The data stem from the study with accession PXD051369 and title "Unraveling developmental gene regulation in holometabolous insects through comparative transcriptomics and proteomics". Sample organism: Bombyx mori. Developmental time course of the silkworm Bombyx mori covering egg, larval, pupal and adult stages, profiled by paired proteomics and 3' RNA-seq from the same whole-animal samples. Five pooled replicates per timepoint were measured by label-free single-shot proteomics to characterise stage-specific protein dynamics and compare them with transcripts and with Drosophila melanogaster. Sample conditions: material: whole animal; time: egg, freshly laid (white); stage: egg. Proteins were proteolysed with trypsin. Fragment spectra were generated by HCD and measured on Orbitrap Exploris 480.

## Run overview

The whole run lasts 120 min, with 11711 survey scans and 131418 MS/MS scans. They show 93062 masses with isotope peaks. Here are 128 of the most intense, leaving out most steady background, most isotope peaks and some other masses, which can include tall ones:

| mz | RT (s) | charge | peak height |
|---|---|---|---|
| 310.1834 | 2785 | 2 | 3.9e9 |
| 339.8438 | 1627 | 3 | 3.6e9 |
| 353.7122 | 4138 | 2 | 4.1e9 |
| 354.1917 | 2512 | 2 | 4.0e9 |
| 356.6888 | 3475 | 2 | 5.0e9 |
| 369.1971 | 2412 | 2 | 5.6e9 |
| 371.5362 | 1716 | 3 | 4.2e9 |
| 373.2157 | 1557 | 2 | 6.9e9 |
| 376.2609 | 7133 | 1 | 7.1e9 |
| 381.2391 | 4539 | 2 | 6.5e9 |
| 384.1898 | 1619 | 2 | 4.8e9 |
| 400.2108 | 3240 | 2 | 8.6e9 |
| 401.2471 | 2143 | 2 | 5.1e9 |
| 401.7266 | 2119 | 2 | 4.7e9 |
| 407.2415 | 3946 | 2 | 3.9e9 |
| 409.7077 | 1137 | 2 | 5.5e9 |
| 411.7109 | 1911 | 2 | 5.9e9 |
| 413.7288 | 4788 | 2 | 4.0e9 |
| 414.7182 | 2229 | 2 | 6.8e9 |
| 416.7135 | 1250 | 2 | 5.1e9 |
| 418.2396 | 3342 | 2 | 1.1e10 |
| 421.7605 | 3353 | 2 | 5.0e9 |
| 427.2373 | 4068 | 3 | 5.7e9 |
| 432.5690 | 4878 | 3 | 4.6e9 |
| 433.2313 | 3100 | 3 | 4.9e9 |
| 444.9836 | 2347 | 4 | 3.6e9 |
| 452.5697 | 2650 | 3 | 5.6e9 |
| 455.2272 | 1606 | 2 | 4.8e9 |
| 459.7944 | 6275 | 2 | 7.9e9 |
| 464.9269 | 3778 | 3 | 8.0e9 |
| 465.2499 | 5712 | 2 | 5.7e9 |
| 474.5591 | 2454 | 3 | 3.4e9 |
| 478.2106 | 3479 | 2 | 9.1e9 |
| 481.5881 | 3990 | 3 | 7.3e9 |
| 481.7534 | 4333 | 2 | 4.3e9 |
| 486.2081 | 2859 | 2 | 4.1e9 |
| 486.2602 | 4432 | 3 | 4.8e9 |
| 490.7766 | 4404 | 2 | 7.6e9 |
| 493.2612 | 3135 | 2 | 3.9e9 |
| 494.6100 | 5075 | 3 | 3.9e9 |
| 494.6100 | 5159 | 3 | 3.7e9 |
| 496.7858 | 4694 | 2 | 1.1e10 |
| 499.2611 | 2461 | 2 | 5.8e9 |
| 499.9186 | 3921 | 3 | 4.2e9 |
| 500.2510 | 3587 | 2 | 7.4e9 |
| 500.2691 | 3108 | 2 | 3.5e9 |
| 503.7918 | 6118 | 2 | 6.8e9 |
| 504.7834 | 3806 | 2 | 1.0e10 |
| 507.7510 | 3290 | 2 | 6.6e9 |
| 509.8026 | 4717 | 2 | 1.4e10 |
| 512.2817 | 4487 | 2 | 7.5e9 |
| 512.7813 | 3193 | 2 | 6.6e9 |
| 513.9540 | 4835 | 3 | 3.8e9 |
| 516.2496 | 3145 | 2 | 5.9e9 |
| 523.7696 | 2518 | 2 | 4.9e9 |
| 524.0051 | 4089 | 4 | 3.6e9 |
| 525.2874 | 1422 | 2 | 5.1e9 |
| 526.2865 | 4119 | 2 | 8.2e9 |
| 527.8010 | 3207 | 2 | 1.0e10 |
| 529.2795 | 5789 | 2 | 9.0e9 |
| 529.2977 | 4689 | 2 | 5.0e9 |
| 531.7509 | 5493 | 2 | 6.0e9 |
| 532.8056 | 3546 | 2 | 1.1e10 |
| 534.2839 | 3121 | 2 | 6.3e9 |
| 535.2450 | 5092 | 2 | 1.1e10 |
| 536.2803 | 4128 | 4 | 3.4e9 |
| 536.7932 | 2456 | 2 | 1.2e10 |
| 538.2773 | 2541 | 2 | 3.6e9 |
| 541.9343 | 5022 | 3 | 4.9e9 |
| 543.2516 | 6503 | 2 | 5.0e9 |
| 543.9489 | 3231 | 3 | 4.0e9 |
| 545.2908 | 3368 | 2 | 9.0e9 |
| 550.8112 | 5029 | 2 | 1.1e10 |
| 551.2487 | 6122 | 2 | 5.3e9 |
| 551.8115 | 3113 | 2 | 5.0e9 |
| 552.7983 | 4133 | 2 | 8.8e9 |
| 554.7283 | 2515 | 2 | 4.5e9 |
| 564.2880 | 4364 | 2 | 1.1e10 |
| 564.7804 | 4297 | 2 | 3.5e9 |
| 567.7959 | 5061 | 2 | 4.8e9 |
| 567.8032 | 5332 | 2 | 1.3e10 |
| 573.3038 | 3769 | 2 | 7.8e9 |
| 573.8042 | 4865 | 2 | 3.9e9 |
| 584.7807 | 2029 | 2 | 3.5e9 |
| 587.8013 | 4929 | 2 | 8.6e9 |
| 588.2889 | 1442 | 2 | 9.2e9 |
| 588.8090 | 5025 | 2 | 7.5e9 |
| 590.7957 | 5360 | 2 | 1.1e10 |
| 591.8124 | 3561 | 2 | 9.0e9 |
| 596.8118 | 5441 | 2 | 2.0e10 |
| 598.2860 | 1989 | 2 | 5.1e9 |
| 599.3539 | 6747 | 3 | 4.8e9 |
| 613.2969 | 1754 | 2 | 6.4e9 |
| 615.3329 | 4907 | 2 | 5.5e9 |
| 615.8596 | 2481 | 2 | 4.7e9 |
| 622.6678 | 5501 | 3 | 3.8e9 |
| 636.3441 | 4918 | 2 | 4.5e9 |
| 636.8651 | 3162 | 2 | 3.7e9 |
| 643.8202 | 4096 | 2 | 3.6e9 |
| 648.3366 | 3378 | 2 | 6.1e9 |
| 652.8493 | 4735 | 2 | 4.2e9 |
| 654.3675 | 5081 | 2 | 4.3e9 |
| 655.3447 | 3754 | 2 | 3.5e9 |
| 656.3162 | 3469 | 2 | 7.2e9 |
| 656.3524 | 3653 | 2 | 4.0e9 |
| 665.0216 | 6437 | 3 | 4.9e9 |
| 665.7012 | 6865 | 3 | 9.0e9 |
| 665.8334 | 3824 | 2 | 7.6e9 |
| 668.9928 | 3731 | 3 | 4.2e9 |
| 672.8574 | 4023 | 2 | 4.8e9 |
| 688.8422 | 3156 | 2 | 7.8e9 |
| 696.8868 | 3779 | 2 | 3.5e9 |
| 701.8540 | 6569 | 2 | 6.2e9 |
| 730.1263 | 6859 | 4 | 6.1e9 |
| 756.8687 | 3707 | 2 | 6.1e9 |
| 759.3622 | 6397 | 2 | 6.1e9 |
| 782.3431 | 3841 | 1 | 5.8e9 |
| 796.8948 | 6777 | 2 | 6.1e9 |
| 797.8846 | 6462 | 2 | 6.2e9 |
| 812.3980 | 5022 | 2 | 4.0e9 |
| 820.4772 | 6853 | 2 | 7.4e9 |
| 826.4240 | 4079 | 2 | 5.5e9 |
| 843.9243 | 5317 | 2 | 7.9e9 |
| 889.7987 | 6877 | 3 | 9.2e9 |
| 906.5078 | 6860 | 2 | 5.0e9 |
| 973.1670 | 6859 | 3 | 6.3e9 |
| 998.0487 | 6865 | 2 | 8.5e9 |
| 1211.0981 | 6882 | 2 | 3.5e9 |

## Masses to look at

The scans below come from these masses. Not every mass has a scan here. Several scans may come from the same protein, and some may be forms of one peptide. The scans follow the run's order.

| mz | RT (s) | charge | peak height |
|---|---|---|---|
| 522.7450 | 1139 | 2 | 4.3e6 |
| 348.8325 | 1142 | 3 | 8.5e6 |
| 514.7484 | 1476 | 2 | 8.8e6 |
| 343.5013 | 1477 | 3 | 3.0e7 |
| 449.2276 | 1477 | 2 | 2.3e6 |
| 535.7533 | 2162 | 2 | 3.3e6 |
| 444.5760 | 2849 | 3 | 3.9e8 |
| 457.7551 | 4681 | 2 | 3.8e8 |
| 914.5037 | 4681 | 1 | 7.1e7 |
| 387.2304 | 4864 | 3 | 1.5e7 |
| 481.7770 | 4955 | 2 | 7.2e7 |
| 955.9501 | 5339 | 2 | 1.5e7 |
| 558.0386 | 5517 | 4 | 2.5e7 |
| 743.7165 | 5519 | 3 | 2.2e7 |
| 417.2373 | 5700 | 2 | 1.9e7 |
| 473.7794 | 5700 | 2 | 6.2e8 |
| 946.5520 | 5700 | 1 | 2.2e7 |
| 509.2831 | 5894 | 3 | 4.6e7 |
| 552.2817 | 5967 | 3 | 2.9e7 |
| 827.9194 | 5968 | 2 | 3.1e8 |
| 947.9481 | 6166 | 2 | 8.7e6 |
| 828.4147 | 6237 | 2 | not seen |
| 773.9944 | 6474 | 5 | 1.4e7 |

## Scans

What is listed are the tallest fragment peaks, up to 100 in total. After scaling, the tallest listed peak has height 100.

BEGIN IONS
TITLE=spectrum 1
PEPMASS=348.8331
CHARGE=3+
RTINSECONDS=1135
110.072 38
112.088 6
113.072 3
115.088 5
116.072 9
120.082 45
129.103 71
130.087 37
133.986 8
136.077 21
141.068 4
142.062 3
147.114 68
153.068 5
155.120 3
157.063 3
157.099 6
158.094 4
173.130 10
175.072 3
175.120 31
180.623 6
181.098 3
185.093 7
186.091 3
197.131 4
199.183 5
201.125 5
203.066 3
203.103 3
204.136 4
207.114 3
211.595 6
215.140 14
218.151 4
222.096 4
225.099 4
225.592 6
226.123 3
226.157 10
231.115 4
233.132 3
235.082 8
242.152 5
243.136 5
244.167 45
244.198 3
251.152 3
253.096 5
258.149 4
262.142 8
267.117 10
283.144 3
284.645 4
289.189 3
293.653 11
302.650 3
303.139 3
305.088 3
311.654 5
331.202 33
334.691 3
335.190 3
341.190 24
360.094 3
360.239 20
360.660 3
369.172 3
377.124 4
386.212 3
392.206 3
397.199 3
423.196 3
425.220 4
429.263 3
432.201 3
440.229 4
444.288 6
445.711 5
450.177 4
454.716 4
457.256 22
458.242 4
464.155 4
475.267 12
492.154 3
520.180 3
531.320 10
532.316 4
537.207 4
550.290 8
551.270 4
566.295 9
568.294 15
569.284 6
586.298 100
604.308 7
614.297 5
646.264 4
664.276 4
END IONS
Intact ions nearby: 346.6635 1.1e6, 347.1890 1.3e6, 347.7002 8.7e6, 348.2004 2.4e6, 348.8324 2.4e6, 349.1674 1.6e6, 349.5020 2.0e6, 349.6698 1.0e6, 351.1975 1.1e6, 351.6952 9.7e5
First choice: M[Oxidation]NDHSISPK, near certain, 99%
From: Transferrin (692564, O97158)
Peak identities: 110.072 imm. H | 129.103 y1-H2O | 130.087 y1-NH3 | 147.114 y1 | 157.099 y3-H2O 2+ | 226.157 y2-H2O | 244.167 y2 | 331.202 y3 | 334.691 y6 2+ | 360.094 b3-NH3 | 392.206 y7 2+ | 425.220 int HSIS | 440.229 y8-H2O 2+ | 444.288 y4 | 450.177 b4-CH4SO | 531.320 y5 | 537.207 b5-CH4SO

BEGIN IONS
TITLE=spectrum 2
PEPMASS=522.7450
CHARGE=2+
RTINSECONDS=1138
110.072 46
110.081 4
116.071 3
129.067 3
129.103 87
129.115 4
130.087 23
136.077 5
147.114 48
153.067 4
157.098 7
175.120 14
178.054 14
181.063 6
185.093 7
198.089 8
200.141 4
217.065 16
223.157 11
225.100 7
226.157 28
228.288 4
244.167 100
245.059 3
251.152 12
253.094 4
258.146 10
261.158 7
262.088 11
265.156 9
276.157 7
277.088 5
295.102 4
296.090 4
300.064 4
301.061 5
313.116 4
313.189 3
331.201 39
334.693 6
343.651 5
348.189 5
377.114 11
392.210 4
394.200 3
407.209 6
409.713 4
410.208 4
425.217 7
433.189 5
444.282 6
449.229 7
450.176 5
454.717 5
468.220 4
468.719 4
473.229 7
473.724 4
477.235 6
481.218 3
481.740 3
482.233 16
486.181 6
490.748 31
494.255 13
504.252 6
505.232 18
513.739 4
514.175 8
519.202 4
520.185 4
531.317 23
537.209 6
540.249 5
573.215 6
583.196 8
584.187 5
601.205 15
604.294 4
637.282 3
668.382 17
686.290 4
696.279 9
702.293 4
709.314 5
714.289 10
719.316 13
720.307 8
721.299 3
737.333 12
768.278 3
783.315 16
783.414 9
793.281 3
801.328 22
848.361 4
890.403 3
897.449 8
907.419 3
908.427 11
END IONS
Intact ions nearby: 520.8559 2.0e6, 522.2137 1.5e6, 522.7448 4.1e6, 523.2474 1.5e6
Same neutral mass as scan 1, in a different charge state and at about the same time. The peaks in common include scan 1's y1, y2, y3, y4, y5, y6 2+ and y7 2+.
First choice: M[Oxidation]NDHSISPK, near certain, 99%
From: Transferrin (692564, O97158)
Peak identities: 110.072 imm. H | 129.103 y1-H2O | 130.087 y1-NH3 | 147.114 y1 | 157.098 int SP-CO | 185.093 int SP | 198.089 b2-CH4SO | 225.100 int HS | 226.157 y2-H2O | 244.167 y2 | 245.059 b2-NH3 | 253.094 int DH | 262.088 b2 | 313.116 b3-CH4SO | 313.189 y3-H2O | 331.201 y3 | 334.693 y6 2+ | 377.114 b3 | 392.210 y7 2+ | 425.217 int HSIS | 444.282 y4 | 449.229 y8 2+ | 450.176 b4-CH4SO | 486.181 a4 | 490.748 parent-CH4SO 2+ | 513.739 parent-H2O 2+ | 514.175 b4 | 531.317 y5 | 537.209 b5-CH4SO | 573.215 a5 | 583.196 b5-H2O | 584.187 b5-NH3 | 601.205 b5 | 668.382 y6 | 696.279 b6-H2O | 714.289 b6 | 783.315 b7-H2O | 801.328 b7 | 897.449 y8

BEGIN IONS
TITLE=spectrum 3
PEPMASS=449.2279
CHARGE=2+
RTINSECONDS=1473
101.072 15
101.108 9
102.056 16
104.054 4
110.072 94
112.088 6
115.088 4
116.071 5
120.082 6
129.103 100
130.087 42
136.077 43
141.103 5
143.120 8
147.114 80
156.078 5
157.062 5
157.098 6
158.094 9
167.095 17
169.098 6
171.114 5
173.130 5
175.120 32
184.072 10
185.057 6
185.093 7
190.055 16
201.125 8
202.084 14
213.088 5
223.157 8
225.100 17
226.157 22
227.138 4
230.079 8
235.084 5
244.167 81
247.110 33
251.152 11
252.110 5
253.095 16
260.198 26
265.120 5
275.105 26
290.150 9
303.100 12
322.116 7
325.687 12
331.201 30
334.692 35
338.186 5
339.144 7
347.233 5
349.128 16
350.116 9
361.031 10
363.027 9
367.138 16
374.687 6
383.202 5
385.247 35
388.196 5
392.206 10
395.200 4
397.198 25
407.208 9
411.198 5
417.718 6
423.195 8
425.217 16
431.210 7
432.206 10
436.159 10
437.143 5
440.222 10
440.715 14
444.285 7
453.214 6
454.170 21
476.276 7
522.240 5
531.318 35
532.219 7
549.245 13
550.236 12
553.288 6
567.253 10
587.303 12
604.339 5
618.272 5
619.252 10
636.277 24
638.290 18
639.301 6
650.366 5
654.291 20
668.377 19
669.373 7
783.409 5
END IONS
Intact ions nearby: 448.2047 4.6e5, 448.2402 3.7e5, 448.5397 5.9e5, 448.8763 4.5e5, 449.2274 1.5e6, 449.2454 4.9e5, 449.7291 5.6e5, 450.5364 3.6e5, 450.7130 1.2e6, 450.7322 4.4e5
Compared with scan 2, this peptide measures about 147.03 Da lighter. Recurring here: that scan's y1, y2, y3, y4, y5, y6, y6 2+ and y7 2+. Shifted by that mass: scan 2's b3 to 230.079 (b2 here), b4 to 367.138 (b3 here), b5 to 454.170 (b4 here), b6 to 567.253 (b5 here), b7 to 654.291 (b6 here).
First choice: NDHSISPK, near certain, 99%
From: Transferrin (692564, O97158)
Peak identities: 101.108 imm. K | 110.072 imm. H | 129.103 y1-H2O | 130.087 y1-NH3 | 147.114 y1 | 157.098 int SP-CO | 173.130 int SI-CO | 185.093 int SP | 201.125 int SI | 202.084 a2 | 225.100 int HS | 226.157 y2-H2O | 227.138 y2-NH3 | 230.079 b2 | 244.167 y2 | 253.095 int DH | 325.687 y6-H2O 2+ | 331.201 y3 | 334.692 y6 2+ | 338.186 int HSI | 339.144 a3 | 349.128 b3-H2O | 350.116 b3-NH3 | 367.138 b3 | 383.202 y7-H2O 2+ | 392.206 y7 2+ | 425.217 int HSIS | 436.159 b4-H2O | 437.143 b4-NH3 | 440.222 parent-H2O 2+ | 440.715 parent-NH3 2+ | 444.285 y4 | 453.214 int DHSI | 454.170 b4 | 531.318 y5 | 549.245 b5-H2O | 567.253 b5 | 636.277 b6-H2O | 650.366 y6-H2O | 654.291 b6 | 668.377 y6 | 783.409 y7

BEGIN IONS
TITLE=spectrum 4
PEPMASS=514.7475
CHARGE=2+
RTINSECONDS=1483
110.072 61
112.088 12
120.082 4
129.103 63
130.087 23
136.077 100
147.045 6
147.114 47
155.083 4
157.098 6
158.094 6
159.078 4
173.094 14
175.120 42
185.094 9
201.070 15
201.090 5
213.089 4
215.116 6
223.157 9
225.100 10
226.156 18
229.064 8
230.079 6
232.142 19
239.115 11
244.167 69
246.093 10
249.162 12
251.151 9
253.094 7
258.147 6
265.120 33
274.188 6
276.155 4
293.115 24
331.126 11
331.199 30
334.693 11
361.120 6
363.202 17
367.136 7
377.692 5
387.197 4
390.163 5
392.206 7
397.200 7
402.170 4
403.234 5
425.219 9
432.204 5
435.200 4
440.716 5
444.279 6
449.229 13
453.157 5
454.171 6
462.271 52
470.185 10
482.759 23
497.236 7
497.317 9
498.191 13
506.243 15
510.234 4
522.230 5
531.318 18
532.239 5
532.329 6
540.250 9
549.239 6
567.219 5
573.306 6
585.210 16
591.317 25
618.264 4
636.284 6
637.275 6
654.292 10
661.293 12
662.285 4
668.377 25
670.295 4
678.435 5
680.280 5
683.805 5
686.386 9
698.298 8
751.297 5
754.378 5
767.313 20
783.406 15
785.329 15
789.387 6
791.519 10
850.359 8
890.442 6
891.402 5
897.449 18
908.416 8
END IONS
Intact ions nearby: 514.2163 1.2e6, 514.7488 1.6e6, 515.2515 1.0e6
Relative to scan 2, this peptide measures about 16.00 Da lighter. Recurring here: that scan's y2, y3, y5, y6, y6 2+, y7 2+, y8 and y8 2+. Moved by the same mass: that scan's b2 to 246.093, b3 to 361.120, b5 to 585.210, b6 to 698.298, b7 to 785.329.
First choice: MNDHSISPK, near certain, 99%
From: Transferrin (692564, O97158)
Peak identities: 110.072 imm. H | 129.103 y1-H2O | 130.087 y1-NH3 | 147.114 y1 | 226.156 y2-H2O | 229.064 b2-NH3 | 244.167 y2 | 246.093 b2 | 331.199 y3 | 334.693 y6 2+ | 361.120 b3 | 367.136 int NDH | 392.206 y7 2+ | 425.219 int HSIS | 440.716 y8-NH3 2+ | 449.229 y8 2+ | 454.171 int NDHS | 531.318 y5 | 585.210 b5 | 668.377 y6 | 698.298 b6 | 767.313 b7-H2O | 783.406 y7 | 785.329 b7 | 897.449 y8

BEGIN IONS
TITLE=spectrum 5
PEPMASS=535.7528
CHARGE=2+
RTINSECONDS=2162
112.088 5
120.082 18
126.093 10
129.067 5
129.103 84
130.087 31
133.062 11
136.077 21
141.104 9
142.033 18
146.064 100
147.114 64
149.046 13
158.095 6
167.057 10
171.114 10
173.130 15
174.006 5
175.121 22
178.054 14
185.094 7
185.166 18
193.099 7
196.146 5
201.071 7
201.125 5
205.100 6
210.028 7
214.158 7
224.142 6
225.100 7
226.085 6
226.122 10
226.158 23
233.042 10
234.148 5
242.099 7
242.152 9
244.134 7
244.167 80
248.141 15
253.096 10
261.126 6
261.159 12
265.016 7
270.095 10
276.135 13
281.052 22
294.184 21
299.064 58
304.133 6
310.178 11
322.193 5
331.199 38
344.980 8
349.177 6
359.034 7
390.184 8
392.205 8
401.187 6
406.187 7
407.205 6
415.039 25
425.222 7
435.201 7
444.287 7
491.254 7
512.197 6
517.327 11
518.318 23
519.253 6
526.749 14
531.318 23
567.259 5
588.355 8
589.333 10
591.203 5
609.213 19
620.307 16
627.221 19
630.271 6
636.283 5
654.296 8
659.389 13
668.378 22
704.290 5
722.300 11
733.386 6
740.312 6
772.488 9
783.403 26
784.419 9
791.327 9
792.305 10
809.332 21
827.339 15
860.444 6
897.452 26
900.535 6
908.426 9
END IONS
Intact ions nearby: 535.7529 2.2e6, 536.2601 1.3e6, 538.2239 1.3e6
Relative to scan 4, the neutral mass is about 42.01 Da heavier. The peaks in common include that scan's y1, y2, y3, y5, y6, y7, y7 2+ and y8. Moved by the same mass: that scan's b5 to 627.221, b6 to 740.312, b7 to 827.339.
First choice: [Acetyl]-MNDHSISPK, very likely, 85% / other, long shot, 15%
From: Transferrin (692564, O97158)
Peak identities: 129.103 y1-H2O | 130.087 y1-NH3 | 146.064 a1 | 147.114 y1 | 226.158 y2-H2O | 244.167 y2 | 270.095 b2-H2O | 331.199 y3 | 392.205 y7 2+ | 444.287 y4 | 526.749 parent-H2O 2+ | 531.318 y5 | 609.213 b5-H2O | 627.221 b5 | 668.378 y6 | 722.300 b6-H2O | 740.312 b6 | 783.403 y7 | 809.332 b7-H2O | 827.339 b7 | 897.452 y8

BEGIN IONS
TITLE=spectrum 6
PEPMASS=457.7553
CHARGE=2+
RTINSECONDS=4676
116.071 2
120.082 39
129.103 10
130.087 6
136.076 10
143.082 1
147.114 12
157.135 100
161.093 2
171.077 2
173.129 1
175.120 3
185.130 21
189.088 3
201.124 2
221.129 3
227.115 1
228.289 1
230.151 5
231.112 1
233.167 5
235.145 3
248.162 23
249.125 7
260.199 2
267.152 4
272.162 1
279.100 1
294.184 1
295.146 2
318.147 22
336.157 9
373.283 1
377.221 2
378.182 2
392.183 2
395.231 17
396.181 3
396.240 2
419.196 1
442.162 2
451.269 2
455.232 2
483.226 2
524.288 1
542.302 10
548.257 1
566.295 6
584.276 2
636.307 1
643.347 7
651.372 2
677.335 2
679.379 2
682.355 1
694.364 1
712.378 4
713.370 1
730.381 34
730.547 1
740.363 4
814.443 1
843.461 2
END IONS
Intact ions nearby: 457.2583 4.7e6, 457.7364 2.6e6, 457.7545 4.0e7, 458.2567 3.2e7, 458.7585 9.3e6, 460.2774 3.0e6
First choice: ALSTFFTK, near certain, 99%
From: Transferrin (692564, O97158)
Peak identities: 120.082 imm. F | 129.103 y1-H2O | 130.087 y1-NH3 | 147.114 y1 | 157.135 a2 | 161.093 int ST-CO | 171.077 int ST-H2O | 173.129 int LS-CO | 185.130 b2 | 189.088 int ST | 201.124 int LS | 221.129 int TF-CO | 230.151 y2-H2O | 231.112 int TF-H2O | 248.162 y2 | 249.125 int TF | 267.152 int FF-CO | 272.162 b3 | 295.146 int FF | 318.147 int STF-H2O | 336.157 int STF | 377.221 y3-H2O | 395.231 y3 | 483.226 int STFF | 524.288 y4-H2O | 542.302 y4 | 643.347 y5 | 730.381 y6 | 843.461 y7

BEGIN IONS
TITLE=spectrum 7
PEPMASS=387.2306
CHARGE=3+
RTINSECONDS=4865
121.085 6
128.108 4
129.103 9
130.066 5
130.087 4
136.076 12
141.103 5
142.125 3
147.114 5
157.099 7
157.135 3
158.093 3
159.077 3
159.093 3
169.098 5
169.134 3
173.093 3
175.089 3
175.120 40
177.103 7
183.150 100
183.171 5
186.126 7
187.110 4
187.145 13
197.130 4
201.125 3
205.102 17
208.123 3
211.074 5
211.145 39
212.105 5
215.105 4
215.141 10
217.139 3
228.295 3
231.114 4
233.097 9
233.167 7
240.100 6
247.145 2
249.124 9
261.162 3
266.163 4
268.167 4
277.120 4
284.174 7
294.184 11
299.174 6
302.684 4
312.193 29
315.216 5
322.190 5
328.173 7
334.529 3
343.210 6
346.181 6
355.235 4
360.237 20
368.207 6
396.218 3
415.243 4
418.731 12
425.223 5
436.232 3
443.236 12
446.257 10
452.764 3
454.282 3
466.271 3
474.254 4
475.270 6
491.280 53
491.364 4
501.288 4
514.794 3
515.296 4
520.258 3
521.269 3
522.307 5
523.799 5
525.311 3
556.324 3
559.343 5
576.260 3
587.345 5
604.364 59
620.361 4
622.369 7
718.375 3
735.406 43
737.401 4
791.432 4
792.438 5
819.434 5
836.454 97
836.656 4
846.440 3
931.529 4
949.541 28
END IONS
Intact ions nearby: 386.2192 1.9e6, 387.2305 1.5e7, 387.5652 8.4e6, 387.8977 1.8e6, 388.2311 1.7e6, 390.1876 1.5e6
First choice: IPLTMLMK[Carbamidomethyl]R, very likely, 90%
From: Transferrin (692564, O97158)
Peak identities: 158.093 y1-NH3 | 175.120 y1 | 183.150 a2 | 187.145 int LT-CO | 197.130 int LT-H2O | 205.102 int TM-CO | 211.145 b2 | 215.141 int LT | 233.097 int TM | 294.184 int PLT-H2O | 302.684 y4 2+ | 312.193 int PLT | 328.173 int LTM-H2O | 343.210 y2-NH3 | 346.181 int LTM | 360.237 y2 | 368.207 y5 2+ | 418.731 y6 2+ | 443.236 int PLTM | 466.271 y7-H2O 2+ | 474.254 y3-NH3 | 475.270 y7 2+ | 491.280 y3 | 514.794 y8-H2O 2+ | 515.296 y8-H2O 2+ isotope | 523.799 y8 2+ | 556.324 b5 | 604.364 y4 | 718.375 y5-NH3 | 735.406 y5 | 819.434 y6-NH3 | 836.454 y6 | 931.529 y7-H2O | 949.541 y7

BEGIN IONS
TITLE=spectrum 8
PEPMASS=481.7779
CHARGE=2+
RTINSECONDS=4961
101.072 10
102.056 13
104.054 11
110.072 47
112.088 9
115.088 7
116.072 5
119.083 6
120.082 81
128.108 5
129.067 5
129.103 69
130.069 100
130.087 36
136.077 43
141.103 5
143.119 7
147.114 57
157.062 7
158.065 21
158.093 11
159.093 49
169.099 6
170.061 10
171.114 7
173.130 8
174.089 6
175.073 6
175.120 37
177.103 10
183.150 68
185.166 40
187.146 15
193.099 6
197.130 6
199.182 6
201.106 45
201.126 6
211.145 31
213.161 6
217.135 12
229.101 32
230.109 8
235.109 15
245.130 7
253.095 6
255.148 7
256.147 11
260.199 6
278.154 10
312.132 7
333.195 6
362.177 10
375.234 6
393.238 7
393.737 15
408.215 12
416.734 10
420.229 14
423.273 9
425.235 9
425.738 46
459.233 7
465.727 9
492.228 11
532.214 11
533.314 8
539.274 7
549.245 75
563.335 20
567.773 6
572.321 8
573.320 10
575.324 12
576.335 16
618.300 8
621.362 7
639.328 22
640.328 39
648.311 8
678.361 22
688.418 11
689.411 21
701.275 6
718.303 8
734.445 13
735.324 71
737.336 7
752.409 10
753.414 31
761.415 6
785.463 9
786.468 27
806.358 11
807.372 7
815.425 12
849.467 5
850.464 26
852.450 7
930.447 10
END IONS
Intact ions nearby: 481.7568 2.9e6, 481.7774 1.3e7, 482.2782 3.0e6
Against scan 7, the neutral mass is about 197.13 Da lighter. The peaks in common include scan 7's b2. Shifted by that mass, divided by the ion's charge: that scan's y6 to 639.328 (y5 here), y7 to 752.409 (y6 here), y8 2+ to 425.235 (y7 2+ here).
First choice: IPLTM[Oxidation]LMK, very likely, 85% / IPLTMLM[Oxidation]K, long shot, 5%
Same sequence; the site is what is uncertain.
From: Transferrin (692564, O97158)
Peak identities under the best match: 104.054 imm. M | 129.103 y1-H2O | 130.087 y1-NH3 | 147.114 y1 | 183.150 a2 | 211.145 b2 | 278.154 y2 | 393.238 y7-CH4SO 2+ | 425.235 y7 2+ | 572.321 b5 | 575.324 y5-CH4SO | 639.328 y5 | 752.409 y6 | 785.463 y7-CH4SO | 849.467 y7

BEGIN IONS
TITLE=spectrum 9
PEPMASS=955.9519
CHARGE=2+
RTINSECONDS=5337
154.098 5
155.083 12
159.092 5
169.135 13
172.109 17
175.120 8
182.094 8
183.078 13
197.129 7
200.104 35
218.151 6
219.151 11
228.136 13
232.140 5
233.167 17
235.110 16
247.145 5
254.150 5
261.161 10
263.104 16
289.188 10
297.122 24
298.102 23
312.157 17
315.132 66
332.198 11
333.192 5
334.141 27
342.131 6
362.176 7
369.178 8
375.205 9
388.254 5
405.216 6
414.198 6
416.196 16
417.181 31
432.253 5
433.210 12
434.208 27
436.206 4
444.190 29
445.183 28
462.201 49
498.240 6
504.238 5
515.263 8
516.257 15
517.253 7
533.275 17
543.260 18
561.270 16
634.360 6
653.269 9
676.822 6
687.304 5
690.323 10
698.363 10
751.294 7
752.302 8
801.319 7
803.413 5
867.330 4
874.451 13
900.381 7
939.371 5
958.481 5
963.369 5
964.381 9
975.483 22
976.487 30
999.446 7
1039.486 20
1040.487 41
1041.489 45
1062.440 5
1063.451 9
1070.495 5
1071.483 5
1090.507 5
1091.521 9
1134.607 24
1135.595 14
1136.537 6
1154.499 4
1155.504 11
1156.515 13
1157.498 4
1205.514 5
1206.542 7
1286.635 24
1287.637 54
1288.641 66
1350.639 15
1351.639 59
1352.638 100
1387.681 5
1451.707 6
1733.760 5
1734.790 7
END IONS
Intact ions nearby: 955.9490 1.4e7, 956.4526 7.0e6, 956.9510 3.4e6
First choice: QADFVPVDPEDM[Oxidation]YVAAK, near certain, 99%
From: Transferrin (692564, O97158)
Peak identities: 172.109 a2 | 182.094 b2-H2O | 183.078 b2-NH3 | 200.104 b2 | 218.151 y2 | 289.188 y3 | 297.122 b3-H2O | 298.102 b3-NH3 | 312.157 int PVD | 315.132 b3 | 334.141 int ADF | 342.131 int DPE | 362.176 int DFV | 388.254 y4 | 405.216 int YVAA | 433.210 int ADFV | 434.208 a4 | 444.190 b4-H2O | 462.201 b4 | 533.275 a5 | 543.260 b5-H2O | 561.270 b5 | 634.360 y6-CH4SO | 698.363 y6 | 975.483 y9-CH4SO | 1039.486 y9 | 1090.507 y10-CH4SO | 1286.635 y12-CH4SO | 1350.639 y12

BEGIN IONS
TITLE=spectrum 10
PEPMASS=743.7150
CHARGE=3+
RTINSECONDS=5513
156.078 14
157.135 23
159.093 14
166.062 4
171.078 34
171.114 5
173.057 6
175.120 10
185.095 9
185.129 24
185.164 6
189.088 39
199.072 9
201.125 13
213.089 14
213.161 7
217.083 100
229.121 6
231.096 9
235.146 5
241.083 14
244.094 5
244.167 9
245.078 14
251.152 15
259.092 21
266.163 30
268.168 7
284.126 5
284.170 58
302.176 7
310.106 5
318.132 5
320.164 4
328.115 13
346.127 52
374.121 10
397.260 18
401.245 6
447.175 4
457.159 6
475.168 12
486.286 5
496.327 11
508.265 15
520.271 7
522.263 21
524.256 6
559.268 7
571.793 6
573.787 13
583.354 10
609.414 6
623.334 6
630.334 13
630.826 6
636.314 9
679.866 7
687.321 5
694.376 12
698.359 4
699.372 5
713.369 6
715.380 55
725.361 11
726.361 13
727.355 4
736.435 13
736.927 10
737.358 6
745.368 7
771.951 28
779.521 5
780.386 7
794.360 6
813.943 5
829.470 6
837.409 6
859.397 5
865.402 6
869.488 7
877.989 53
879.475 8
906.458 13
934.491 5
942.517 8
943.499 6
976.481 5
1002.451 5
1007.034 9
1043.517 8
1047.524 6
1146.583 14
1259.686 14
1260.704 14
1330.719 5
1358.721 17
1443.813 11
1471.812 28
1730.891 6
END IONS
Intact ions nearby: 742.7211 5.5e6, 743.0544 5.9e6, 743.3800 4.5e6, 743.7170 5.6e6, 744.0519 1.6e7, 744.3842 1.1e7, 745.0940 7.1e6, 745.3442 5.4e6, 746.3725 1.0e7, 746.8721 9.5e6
First choice: TDEEPDAPFRYEAVIVIHK, near certain, 99%
From: Transferrin (692564, O97158)
Peak identities: 189.088 a2 | 199.072 b2-H2O | 217.083 b2 | 266.163 y2-H2O | 284.126 int PDA | 284.170 y2 | 318.132 a3 | 328.115 b3-H2O | 346.127 b3 | 374.121 int DEE | 397.260 y3 | 447.175 a4 | 457.159 b4-H2O | 475.168 b4 | 496.327 y4 | 609.414 y5 | 736.435 y12 2+ | 771.951 y13 2+ | 779.521 y7 | 829.470 y14 2+ | 869.488 y15-NH3 2+ | 877.989 y15 2+ | 942.517 y16 2+ | 1007.034 y17 2+

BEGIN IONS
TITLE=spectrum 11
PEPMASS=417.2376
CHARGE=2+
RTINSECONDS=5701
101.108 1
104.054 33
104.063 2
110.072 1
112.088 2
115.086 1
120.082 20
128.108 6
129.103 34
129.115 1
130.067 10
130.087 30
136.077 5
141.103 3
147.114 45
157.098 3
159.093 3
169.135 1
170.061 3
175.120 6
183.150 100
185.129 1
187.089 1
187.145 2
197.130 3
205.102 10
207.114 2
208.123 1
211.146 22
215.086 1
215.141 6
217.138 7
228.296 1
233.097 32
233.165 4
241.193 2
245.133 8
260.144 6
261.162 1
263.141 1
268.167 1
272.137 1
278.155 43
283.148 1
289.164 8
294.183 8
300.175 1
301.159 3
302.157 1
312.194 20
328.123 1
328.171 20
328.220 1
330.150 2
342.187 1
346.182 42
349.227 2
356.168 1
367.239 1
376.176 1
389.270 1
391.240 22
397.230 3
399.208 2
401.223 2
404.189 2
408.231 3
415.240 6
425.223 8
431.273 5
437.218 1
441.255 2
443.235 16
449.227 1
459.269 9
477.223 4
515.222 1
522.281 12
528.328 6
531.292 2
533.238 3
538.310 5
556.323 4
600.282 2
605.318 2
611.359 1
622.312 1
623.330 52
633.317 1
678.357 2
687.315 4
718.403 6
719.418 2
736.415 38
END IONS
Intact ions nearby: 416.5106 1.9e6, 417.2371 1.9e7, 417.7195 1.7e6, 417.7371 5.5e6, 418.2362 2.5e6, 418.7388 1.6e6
Relative to scan 8, this peptide measures about 129.08 Da lighter. Shared peaks include scan 8's y1 and y2. Moved by the same mass: scan 8's b5 to 443.235 (b4 here), y6 to 623.330 (y5 here).
First choice: PLTMLMK, near certain, 99%
From: Transferrin (692564, O97158)
Peak identities: 101.108 imm. K | 104.054 imm. M | 129.103 y1-H2O | 130.087 y1-NH3 | 147.114 y1 | 183.150 a2 | 187.145 int LT-CO | 197.130 int LT-H2O | 205.102 int TM-CO | 211.146 b2 | 215.086 int TM-H2O | 215.141 int LT | 217.138 int ML-CO | 233.097 int TM | 245.133 int ML | 260.144 y2-H2O | 278.155 y2 | 294.183 b3-H2O | 312.194 b3 | 328.171 int LTM-H2O | 346.182 int LTM | 376.176 int MLM | 391.240 y3 | 408.231 parent-H2O 2+ | 415.240 a4 | 425.223 b4-H2O | 443.235 b4 | 459.269 int LTML | 477.223 int TMLM | 522.281 y4 | 528.328 a5 | 538.310 b5-H2O | 556.323 b5 | 605.318 y5-H2O | 623.330 y5 | 718.403 y6-H2O | 736.415 y6

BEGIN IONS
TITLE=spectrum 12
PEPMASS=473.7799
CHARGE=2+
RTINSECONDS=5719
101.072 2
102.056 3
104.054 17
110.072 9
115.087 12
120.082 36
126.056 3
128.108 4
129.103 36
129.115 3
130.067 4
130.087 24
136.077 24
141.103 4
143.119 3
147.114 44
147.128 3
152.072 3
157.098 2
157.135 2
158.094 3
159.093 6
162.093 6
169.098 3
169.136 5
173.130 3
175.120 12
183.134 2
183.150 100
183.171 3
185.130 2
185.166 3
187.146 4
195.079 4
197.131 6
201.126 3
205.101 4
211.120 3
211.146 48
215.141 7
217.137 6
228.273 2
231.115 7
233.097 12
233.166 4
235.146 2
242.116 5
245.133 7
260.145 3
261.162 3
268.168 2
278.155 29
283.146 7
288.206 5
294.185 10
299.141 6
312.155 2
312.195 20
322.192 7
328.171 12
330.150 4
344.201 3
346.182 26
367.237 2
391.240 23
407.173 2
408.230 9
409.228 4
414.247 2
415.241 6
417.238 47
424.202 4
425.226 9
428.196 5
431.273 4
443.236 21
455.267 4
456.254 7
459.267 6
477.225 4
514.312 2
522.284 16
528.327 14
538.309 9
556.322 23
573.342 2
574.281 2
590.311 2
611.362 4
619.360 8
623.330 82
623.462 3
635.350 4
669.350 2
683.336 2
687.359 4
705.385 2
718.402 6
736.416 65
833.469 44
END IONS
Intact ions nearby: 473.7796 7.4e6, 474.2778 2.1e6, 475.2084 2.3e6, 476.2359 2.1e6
Against scan 8, the neutral mass is about 16.00 Da lighter. Recurring here: scan 8's b2, y1 and y2. Shifted by that mass, divided by the ion's charge: that scan's b5 to 556.322, y5 to 623.330, y6 to 736.416, y7 to 833.469, y7 2+ to 417.238.
First choice: IPLTMLMK, near certain, 99%
From: Transferrin (692564, O97158)
Peak identities: 104.054 imm. M | 129.103 y1-H2O | 130.087 y1-NH3 | 147.114 y1 | 183.150 a2 | 187.146 int LT-CO | 197.131 int LT-H2O | 205.101 int TM-CO | 211.146 b2 | 215.141 int LT | 217.137 int ML-CO | 233.097 int TM | 245.133 int ML | 260.145 y2-H2O | 278.155 y2 | 294.185 int PLT-H2O | 312.195 int PLT | 328.171 int LTM-H2O | 346.182 int LTM | 391.240 y3 | 408.230 y7-H2O 2+ | 417.238 y7 2+ | 443.236 int PLTM | 459.267 int LTML | 477.225 int TMLM | 522.284 y4 | 528.327 a5 | 538.309 b5-H2O | 556.322 b5 | 623.330 y5 | 687.359 int PLTMLM | 718.402 y6-H2O | 736.416 y6 | 833.469 y7

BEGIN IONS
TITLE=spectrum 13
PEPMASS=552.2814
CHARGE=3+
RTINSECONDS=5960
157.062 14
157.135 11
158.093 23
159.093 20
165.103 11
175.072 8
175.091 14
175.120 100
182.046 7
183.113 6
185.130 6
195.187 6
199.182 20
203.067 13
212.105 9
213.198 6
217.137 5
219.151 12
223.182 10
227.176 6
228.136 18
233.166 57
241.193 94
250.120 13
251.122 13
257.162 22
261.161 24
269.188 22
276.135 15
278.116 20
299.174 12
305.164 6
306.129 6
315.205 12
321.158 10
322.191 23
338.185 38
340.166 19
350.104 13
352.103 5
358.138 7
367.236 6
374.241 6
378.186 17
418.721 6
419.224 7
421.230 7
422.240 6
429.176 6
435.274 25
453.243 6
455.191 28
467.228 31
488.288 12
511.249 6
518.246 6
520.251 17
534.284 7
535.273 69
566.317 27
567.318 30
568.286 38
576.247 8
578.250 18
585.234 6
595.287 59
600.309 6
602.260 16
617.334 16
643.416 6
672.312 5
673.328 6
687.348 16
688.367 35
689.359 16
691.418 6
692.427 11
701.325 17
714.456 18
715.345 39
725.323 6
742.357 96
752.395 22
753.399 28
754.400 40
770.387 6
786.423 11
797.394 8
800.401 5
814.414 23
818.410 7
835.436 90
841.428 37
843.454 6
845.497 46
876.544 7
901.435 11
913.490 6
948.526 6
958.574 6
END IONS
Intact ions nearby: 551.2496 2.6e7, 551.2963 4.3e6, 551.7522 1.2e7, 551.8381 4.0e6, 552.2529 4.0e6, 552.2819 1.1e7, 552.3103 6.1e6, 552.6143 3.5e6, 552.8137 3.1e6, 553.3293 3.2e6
First choice: IPNQDFVVFQEYR, near certain, 99%
From: Transferrin (692564, O97158)
Peak identities: 158.093 y1-NH3 | 175.120 y1 | 321.158 y2-NH3 | 338.185 y2 | 340.166 int PNQ | 358.138 int NQD | 455.191 int PNQD | 467.228 y3 | 595.287 y4 | 602.260 int PNQDF | 687.348 a6 | 701.325 int PNQDFV | 715.345 b6 | 725.323 y5-NH3 | 742.357 y5 | 786.423 a7 | 797.394 b7-NH3 | 814.414 b7 | 841.428 y6 | 913.490 b8
Another precursor seems to contribute: SDM[Oxidation]WMIFR/2 at m/z 551.25, with 203.067 b2 | 322.191 y2 | 350.104 b3 | 435.274 y3 | 566.317 y4 | 752.395 y5

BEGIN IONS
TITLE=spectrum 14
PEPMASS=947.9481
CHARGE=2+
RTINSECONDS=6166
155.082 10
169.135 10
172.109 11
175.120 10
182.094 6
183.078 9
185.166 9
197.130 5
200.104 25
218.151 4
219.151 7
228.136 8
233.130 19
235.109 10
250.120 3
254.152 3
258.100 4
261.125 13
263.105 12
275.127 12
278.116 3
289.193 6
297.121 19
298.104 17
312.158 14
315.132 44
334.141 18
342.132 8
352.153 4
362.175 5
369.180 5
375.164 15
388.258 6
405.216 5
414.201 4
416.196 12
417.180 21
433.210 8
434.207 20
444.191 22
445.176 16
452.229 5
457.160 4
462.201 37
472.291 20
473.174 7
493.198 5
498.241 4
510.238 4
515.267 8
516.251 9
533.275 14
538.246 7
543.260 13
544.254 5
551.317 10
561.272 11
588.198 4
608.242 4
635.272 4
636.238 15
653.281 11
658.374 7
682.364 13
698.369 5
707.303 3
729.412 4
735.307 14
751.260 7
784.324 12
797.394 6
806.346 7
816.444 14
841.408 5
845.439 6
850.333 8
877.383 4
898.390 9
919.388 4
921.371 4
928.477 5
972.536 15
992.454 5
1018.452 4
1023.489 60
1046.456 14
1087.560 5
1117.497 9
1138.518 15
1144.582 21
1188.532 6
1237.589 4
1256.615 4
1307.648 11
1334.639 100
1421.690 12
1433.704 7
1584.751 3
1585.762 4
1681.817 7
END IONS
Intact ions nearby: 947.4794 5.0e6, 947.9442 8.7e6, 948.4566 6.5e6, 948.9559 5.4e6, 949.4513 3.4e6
Compared with scan 9, the neutral mass is about 16.01 Da lighter. Shared peaks include that scan's b2, b3, b4, b5, y2 and y4. Moved by the same mass: that scan's y6 to 682.364, y9 to 1023.489, y12 to 1334.639.
First choice: QADFVPVDPEDMYVAAK, very likely, 90%
From: Transferrin (692564, O97158)
Peak identities: 169.135 int VP-CO | 172.109 a2 | 182.094 b2-H2O | 183.078 b2-NH3 | 197.130 int VP | 200.104 b2 | 218.151 y2 | 235.109 int DF-CO | 263.105 int DF | 297.121 b3-H2O | 298.104 b3-NH3 | 312.158 int PVD | 315.132 b3 | 334.141 int ADF | 342.132 int DPE | 362.175 int DFV | 388.258 y4 | 405.216 int YVAA | 433.210 int ADFV | 434.207 a4 | 444.191 b4-H2O | 445.176 b4-NH3 | 457.160 int DPED | 462.201 b4 | 473.174 int PEDM | 533.275 a5 | 543.260 b5-H2O | 561.272 b5 | 636.238 int PEDMY | 653.281 int PVDPED | 682.364 y6 | 735.307 int PEDMYV | 797.394 y7 | 1023.489 y9 | 1138.518 y10 | 1237.589 y11 | 1334.639 y12 | 1433.704 y13

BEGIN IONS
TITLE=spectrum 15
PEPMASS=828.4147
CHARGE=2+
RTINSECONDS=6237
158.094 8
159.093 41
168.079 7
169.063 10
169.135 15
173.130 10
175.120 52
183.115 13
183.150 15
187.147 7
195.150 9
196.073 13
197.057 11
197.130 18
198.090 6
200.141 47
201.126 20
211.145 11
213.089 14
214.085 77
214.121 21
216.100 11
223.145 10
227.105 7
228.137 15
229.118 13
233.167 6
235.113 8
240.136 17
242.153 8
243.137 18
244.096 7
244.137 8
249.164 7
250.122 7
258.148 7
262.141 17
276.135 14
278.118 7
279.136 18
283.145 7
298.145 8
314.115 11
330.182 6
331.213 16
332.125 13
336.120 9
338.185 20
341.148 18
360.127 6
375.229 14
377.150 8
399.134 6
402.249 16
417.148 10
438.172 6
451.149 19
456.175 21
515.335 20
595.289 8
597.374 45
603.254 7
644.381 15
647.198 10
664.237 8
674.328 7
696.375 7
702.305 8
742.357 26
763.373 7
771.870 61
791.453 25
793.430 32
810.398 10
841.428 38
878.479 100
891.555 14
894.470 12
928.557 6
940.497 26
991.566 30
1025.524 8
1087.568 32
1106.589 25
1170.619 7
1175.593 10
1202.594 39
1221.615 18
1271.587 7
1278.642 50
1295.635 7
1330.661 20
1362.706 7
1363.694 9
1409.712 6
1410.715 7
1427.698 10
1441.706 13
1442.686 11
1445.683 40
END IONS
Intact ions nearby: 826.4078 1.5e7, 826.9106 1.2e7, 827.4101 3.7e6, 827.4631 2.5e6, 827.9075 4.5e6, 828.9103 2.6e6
Against scan 13, the neutral mass is about 0.99 Da heavier. Shared peaks include that scan's y1, y2, y4, y5 and y6.
First choice: IPN[Deamidated]QDFVVFQEYR, near certain, 98%
From: Transferrin (692564, O97158)
Peak identities: 158.094 y1-NH3 | 175.120 y1 | 183.150 a2 | 211.145 b2 | 338.185 y2 | 341.148 int PN[Deamidated]Q | 456.175 int PN[Deamidated]QD | 595.289 y4 | 742.357 y5 | 771.870 y12 2+ | 841.428 y6 | 940.497 y7 | 1087.568 y8 | 1202.594 y9 | 1330.661 y10 | 1445.683 y11

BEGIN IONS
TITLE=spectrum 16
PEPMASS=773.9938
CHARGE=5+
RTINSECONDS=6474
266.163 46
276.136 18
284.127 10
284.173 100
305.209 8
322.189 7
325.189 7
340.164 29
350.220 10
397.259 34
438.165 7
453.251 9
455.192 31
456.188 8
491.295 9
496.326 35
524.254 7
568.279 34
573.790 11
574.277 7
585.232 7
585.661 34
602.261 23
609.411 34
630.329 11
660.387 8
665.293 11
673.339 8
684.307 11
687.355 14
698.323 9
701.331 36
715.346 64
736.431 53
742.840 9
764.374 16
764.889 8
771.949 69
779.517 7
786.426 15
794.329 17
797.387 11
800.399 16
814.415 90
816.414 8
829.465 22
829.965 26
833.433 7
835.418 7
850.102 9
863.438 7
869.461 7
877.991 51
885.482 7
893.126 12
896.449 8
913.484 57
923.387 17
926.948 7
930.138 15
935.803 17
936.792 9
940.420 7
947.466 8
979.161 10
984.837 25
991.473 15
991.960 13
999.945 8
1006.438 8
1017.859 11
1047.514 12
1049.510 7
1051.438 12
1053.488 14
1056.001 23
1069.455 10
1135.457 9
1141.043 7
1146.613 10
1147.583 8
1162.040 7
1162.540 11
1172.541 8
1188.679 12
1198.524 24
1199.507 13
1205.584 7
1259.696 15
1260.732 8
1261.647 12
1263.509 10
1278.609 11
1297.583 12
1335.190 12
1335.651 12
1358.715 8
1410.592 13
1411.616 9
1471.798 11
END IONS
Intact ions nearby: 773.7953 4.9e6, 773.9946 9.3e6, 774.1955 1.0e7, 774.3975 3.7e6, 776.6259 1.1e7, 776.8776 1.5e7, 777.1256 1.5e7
First choice: IPNQDFVVFQEYRTDEEPDAPFRYEAVIVIHK isolated at M+1, very likely, 95%
From: Transferrin (692564, O97158)
Peak identities: 266.163 y2-H2O | 276.136 int FQ | 284.127 int PDA | 284.173 y2 | 305.209 y5 2+ | 325.189 b3 | 340.164 int PNQ | 350.220 int VIH | 397.259 y3 | 453.251 b4 | 455.192 int PNQD | 491.295 y12 3+ | 496.326 y4 | 568.279 b5 | 585.661 y15 3+ | 602.261 int PNQDF | 609.411 y5 | 687.355 a6 | 698.323 b6-NH3 | 701.331 int PNQDFV | 715.346 b6 | 736.431 y12 2+ | 764.374 int PFRYEA | 771.949 y13 2+ | 779.517 y7 | 786.426 a7 | 797.387 b7-NH3 | 814.415 b7 | 829.465 y14 2+ | 829.965 y14 2+ isotope | 850.102 y21 3+ | 869.461 y15-NH3 2+ | 877.991 y15 2+ | 893.126 y22 3+ | 896.449 b8-NH3 | 913.484 b8 | 926.948 b15 2+ | 935.803 y23 3+ | 984.837 y24 3+ | 991.473 b16 2+ | 1017.859 y25 3+ | 1056.001 b17 2+ | 1162.040 b19 2+ | 1162.540 b19 2+ isotope

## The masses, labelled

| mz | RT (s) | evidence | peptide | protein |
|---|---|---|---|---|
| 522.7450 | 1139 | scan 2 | M[Oxidation]NDHSISPK | Transferrin (O97158) |
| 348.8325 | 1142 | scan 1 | M[Oxidation]NDHSISPK | Transferrin (O97158) |
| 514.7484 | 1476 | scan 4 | MNDHSISPK | Transferrin (O97158) |
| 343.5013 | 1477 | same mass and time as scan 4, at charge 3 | MNDHSISPK | Transferrin (O97158) |
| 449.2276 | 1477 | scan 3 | NDHSISPK | Transferrin (O97158) |
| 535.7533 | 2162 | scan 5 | [Acetyl]-MNDHSISPK | Transferrin (O97158) |
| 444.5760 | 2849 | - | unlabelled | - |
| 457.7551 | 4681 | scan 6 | ALSTFFTK | Transferrin (O97158) |
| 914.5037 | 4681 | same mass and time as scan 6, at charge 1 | ALSTFFTK | Transferrin (O97158) |
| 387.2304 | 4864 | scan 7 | IPLTMLMK[Carbamidomethyl]R | Transferrin (O97158) |
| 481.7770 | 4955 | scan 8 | IPLTM[Oxidation]LMK (site uncertain) | Transferrin (O97158) |
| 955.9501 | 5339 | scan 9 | QADFVPVDPEDM[Oxidation]YVAAK | Transferrin (O97158) |
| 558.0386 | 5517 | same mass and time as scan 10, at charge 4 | TDEEPDAPFRYEAVIVIHK | Transferrin (O97158) |
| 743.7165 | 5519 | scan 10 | TDEEPDAPFRYEAVIVIHK | Transferrin (O97158) |
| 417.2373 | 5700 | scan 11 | PLTMLMK | Transferrin (O97158) |
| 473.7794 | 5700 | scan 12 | IPLTMLMK | Transferrin (O97158) |
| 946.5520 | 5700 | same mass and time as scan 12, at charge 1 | IPLTMLMK | Transferrin (O97158) |
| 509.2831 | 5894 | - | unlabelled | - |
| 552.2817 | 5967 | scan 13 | IPNQDFVVFQEYR | Transferrin (O97158) |
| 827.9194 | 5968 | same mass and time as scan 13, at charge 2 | IPNQDFVVFQEYR | Transferrin (O97158) |
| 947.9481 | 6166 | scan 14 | QADFVPVDPEDMYVAAK | Transferrin (O97158) |
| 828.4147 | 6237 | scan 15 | IPN[Deamidated]QDFVVFQEYR | Transferrin (O97158) |
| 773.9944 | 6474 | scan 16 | IPNQDFVVFQEYRTDEEPDAPFRYEAVIVIHK isolated at M+1 | Transferrin (O97158) |

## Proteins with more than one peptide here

- Scans 1, 2, 3, 4, 5, 6, 7, 8, 9, 10, 11, 12, 13, 14, 15 and 16: 10 peptides of Transferrin (692564, O97158). These scans cover residues 68-116, 144-152, 158-166 and 172-179 of its 681 residues.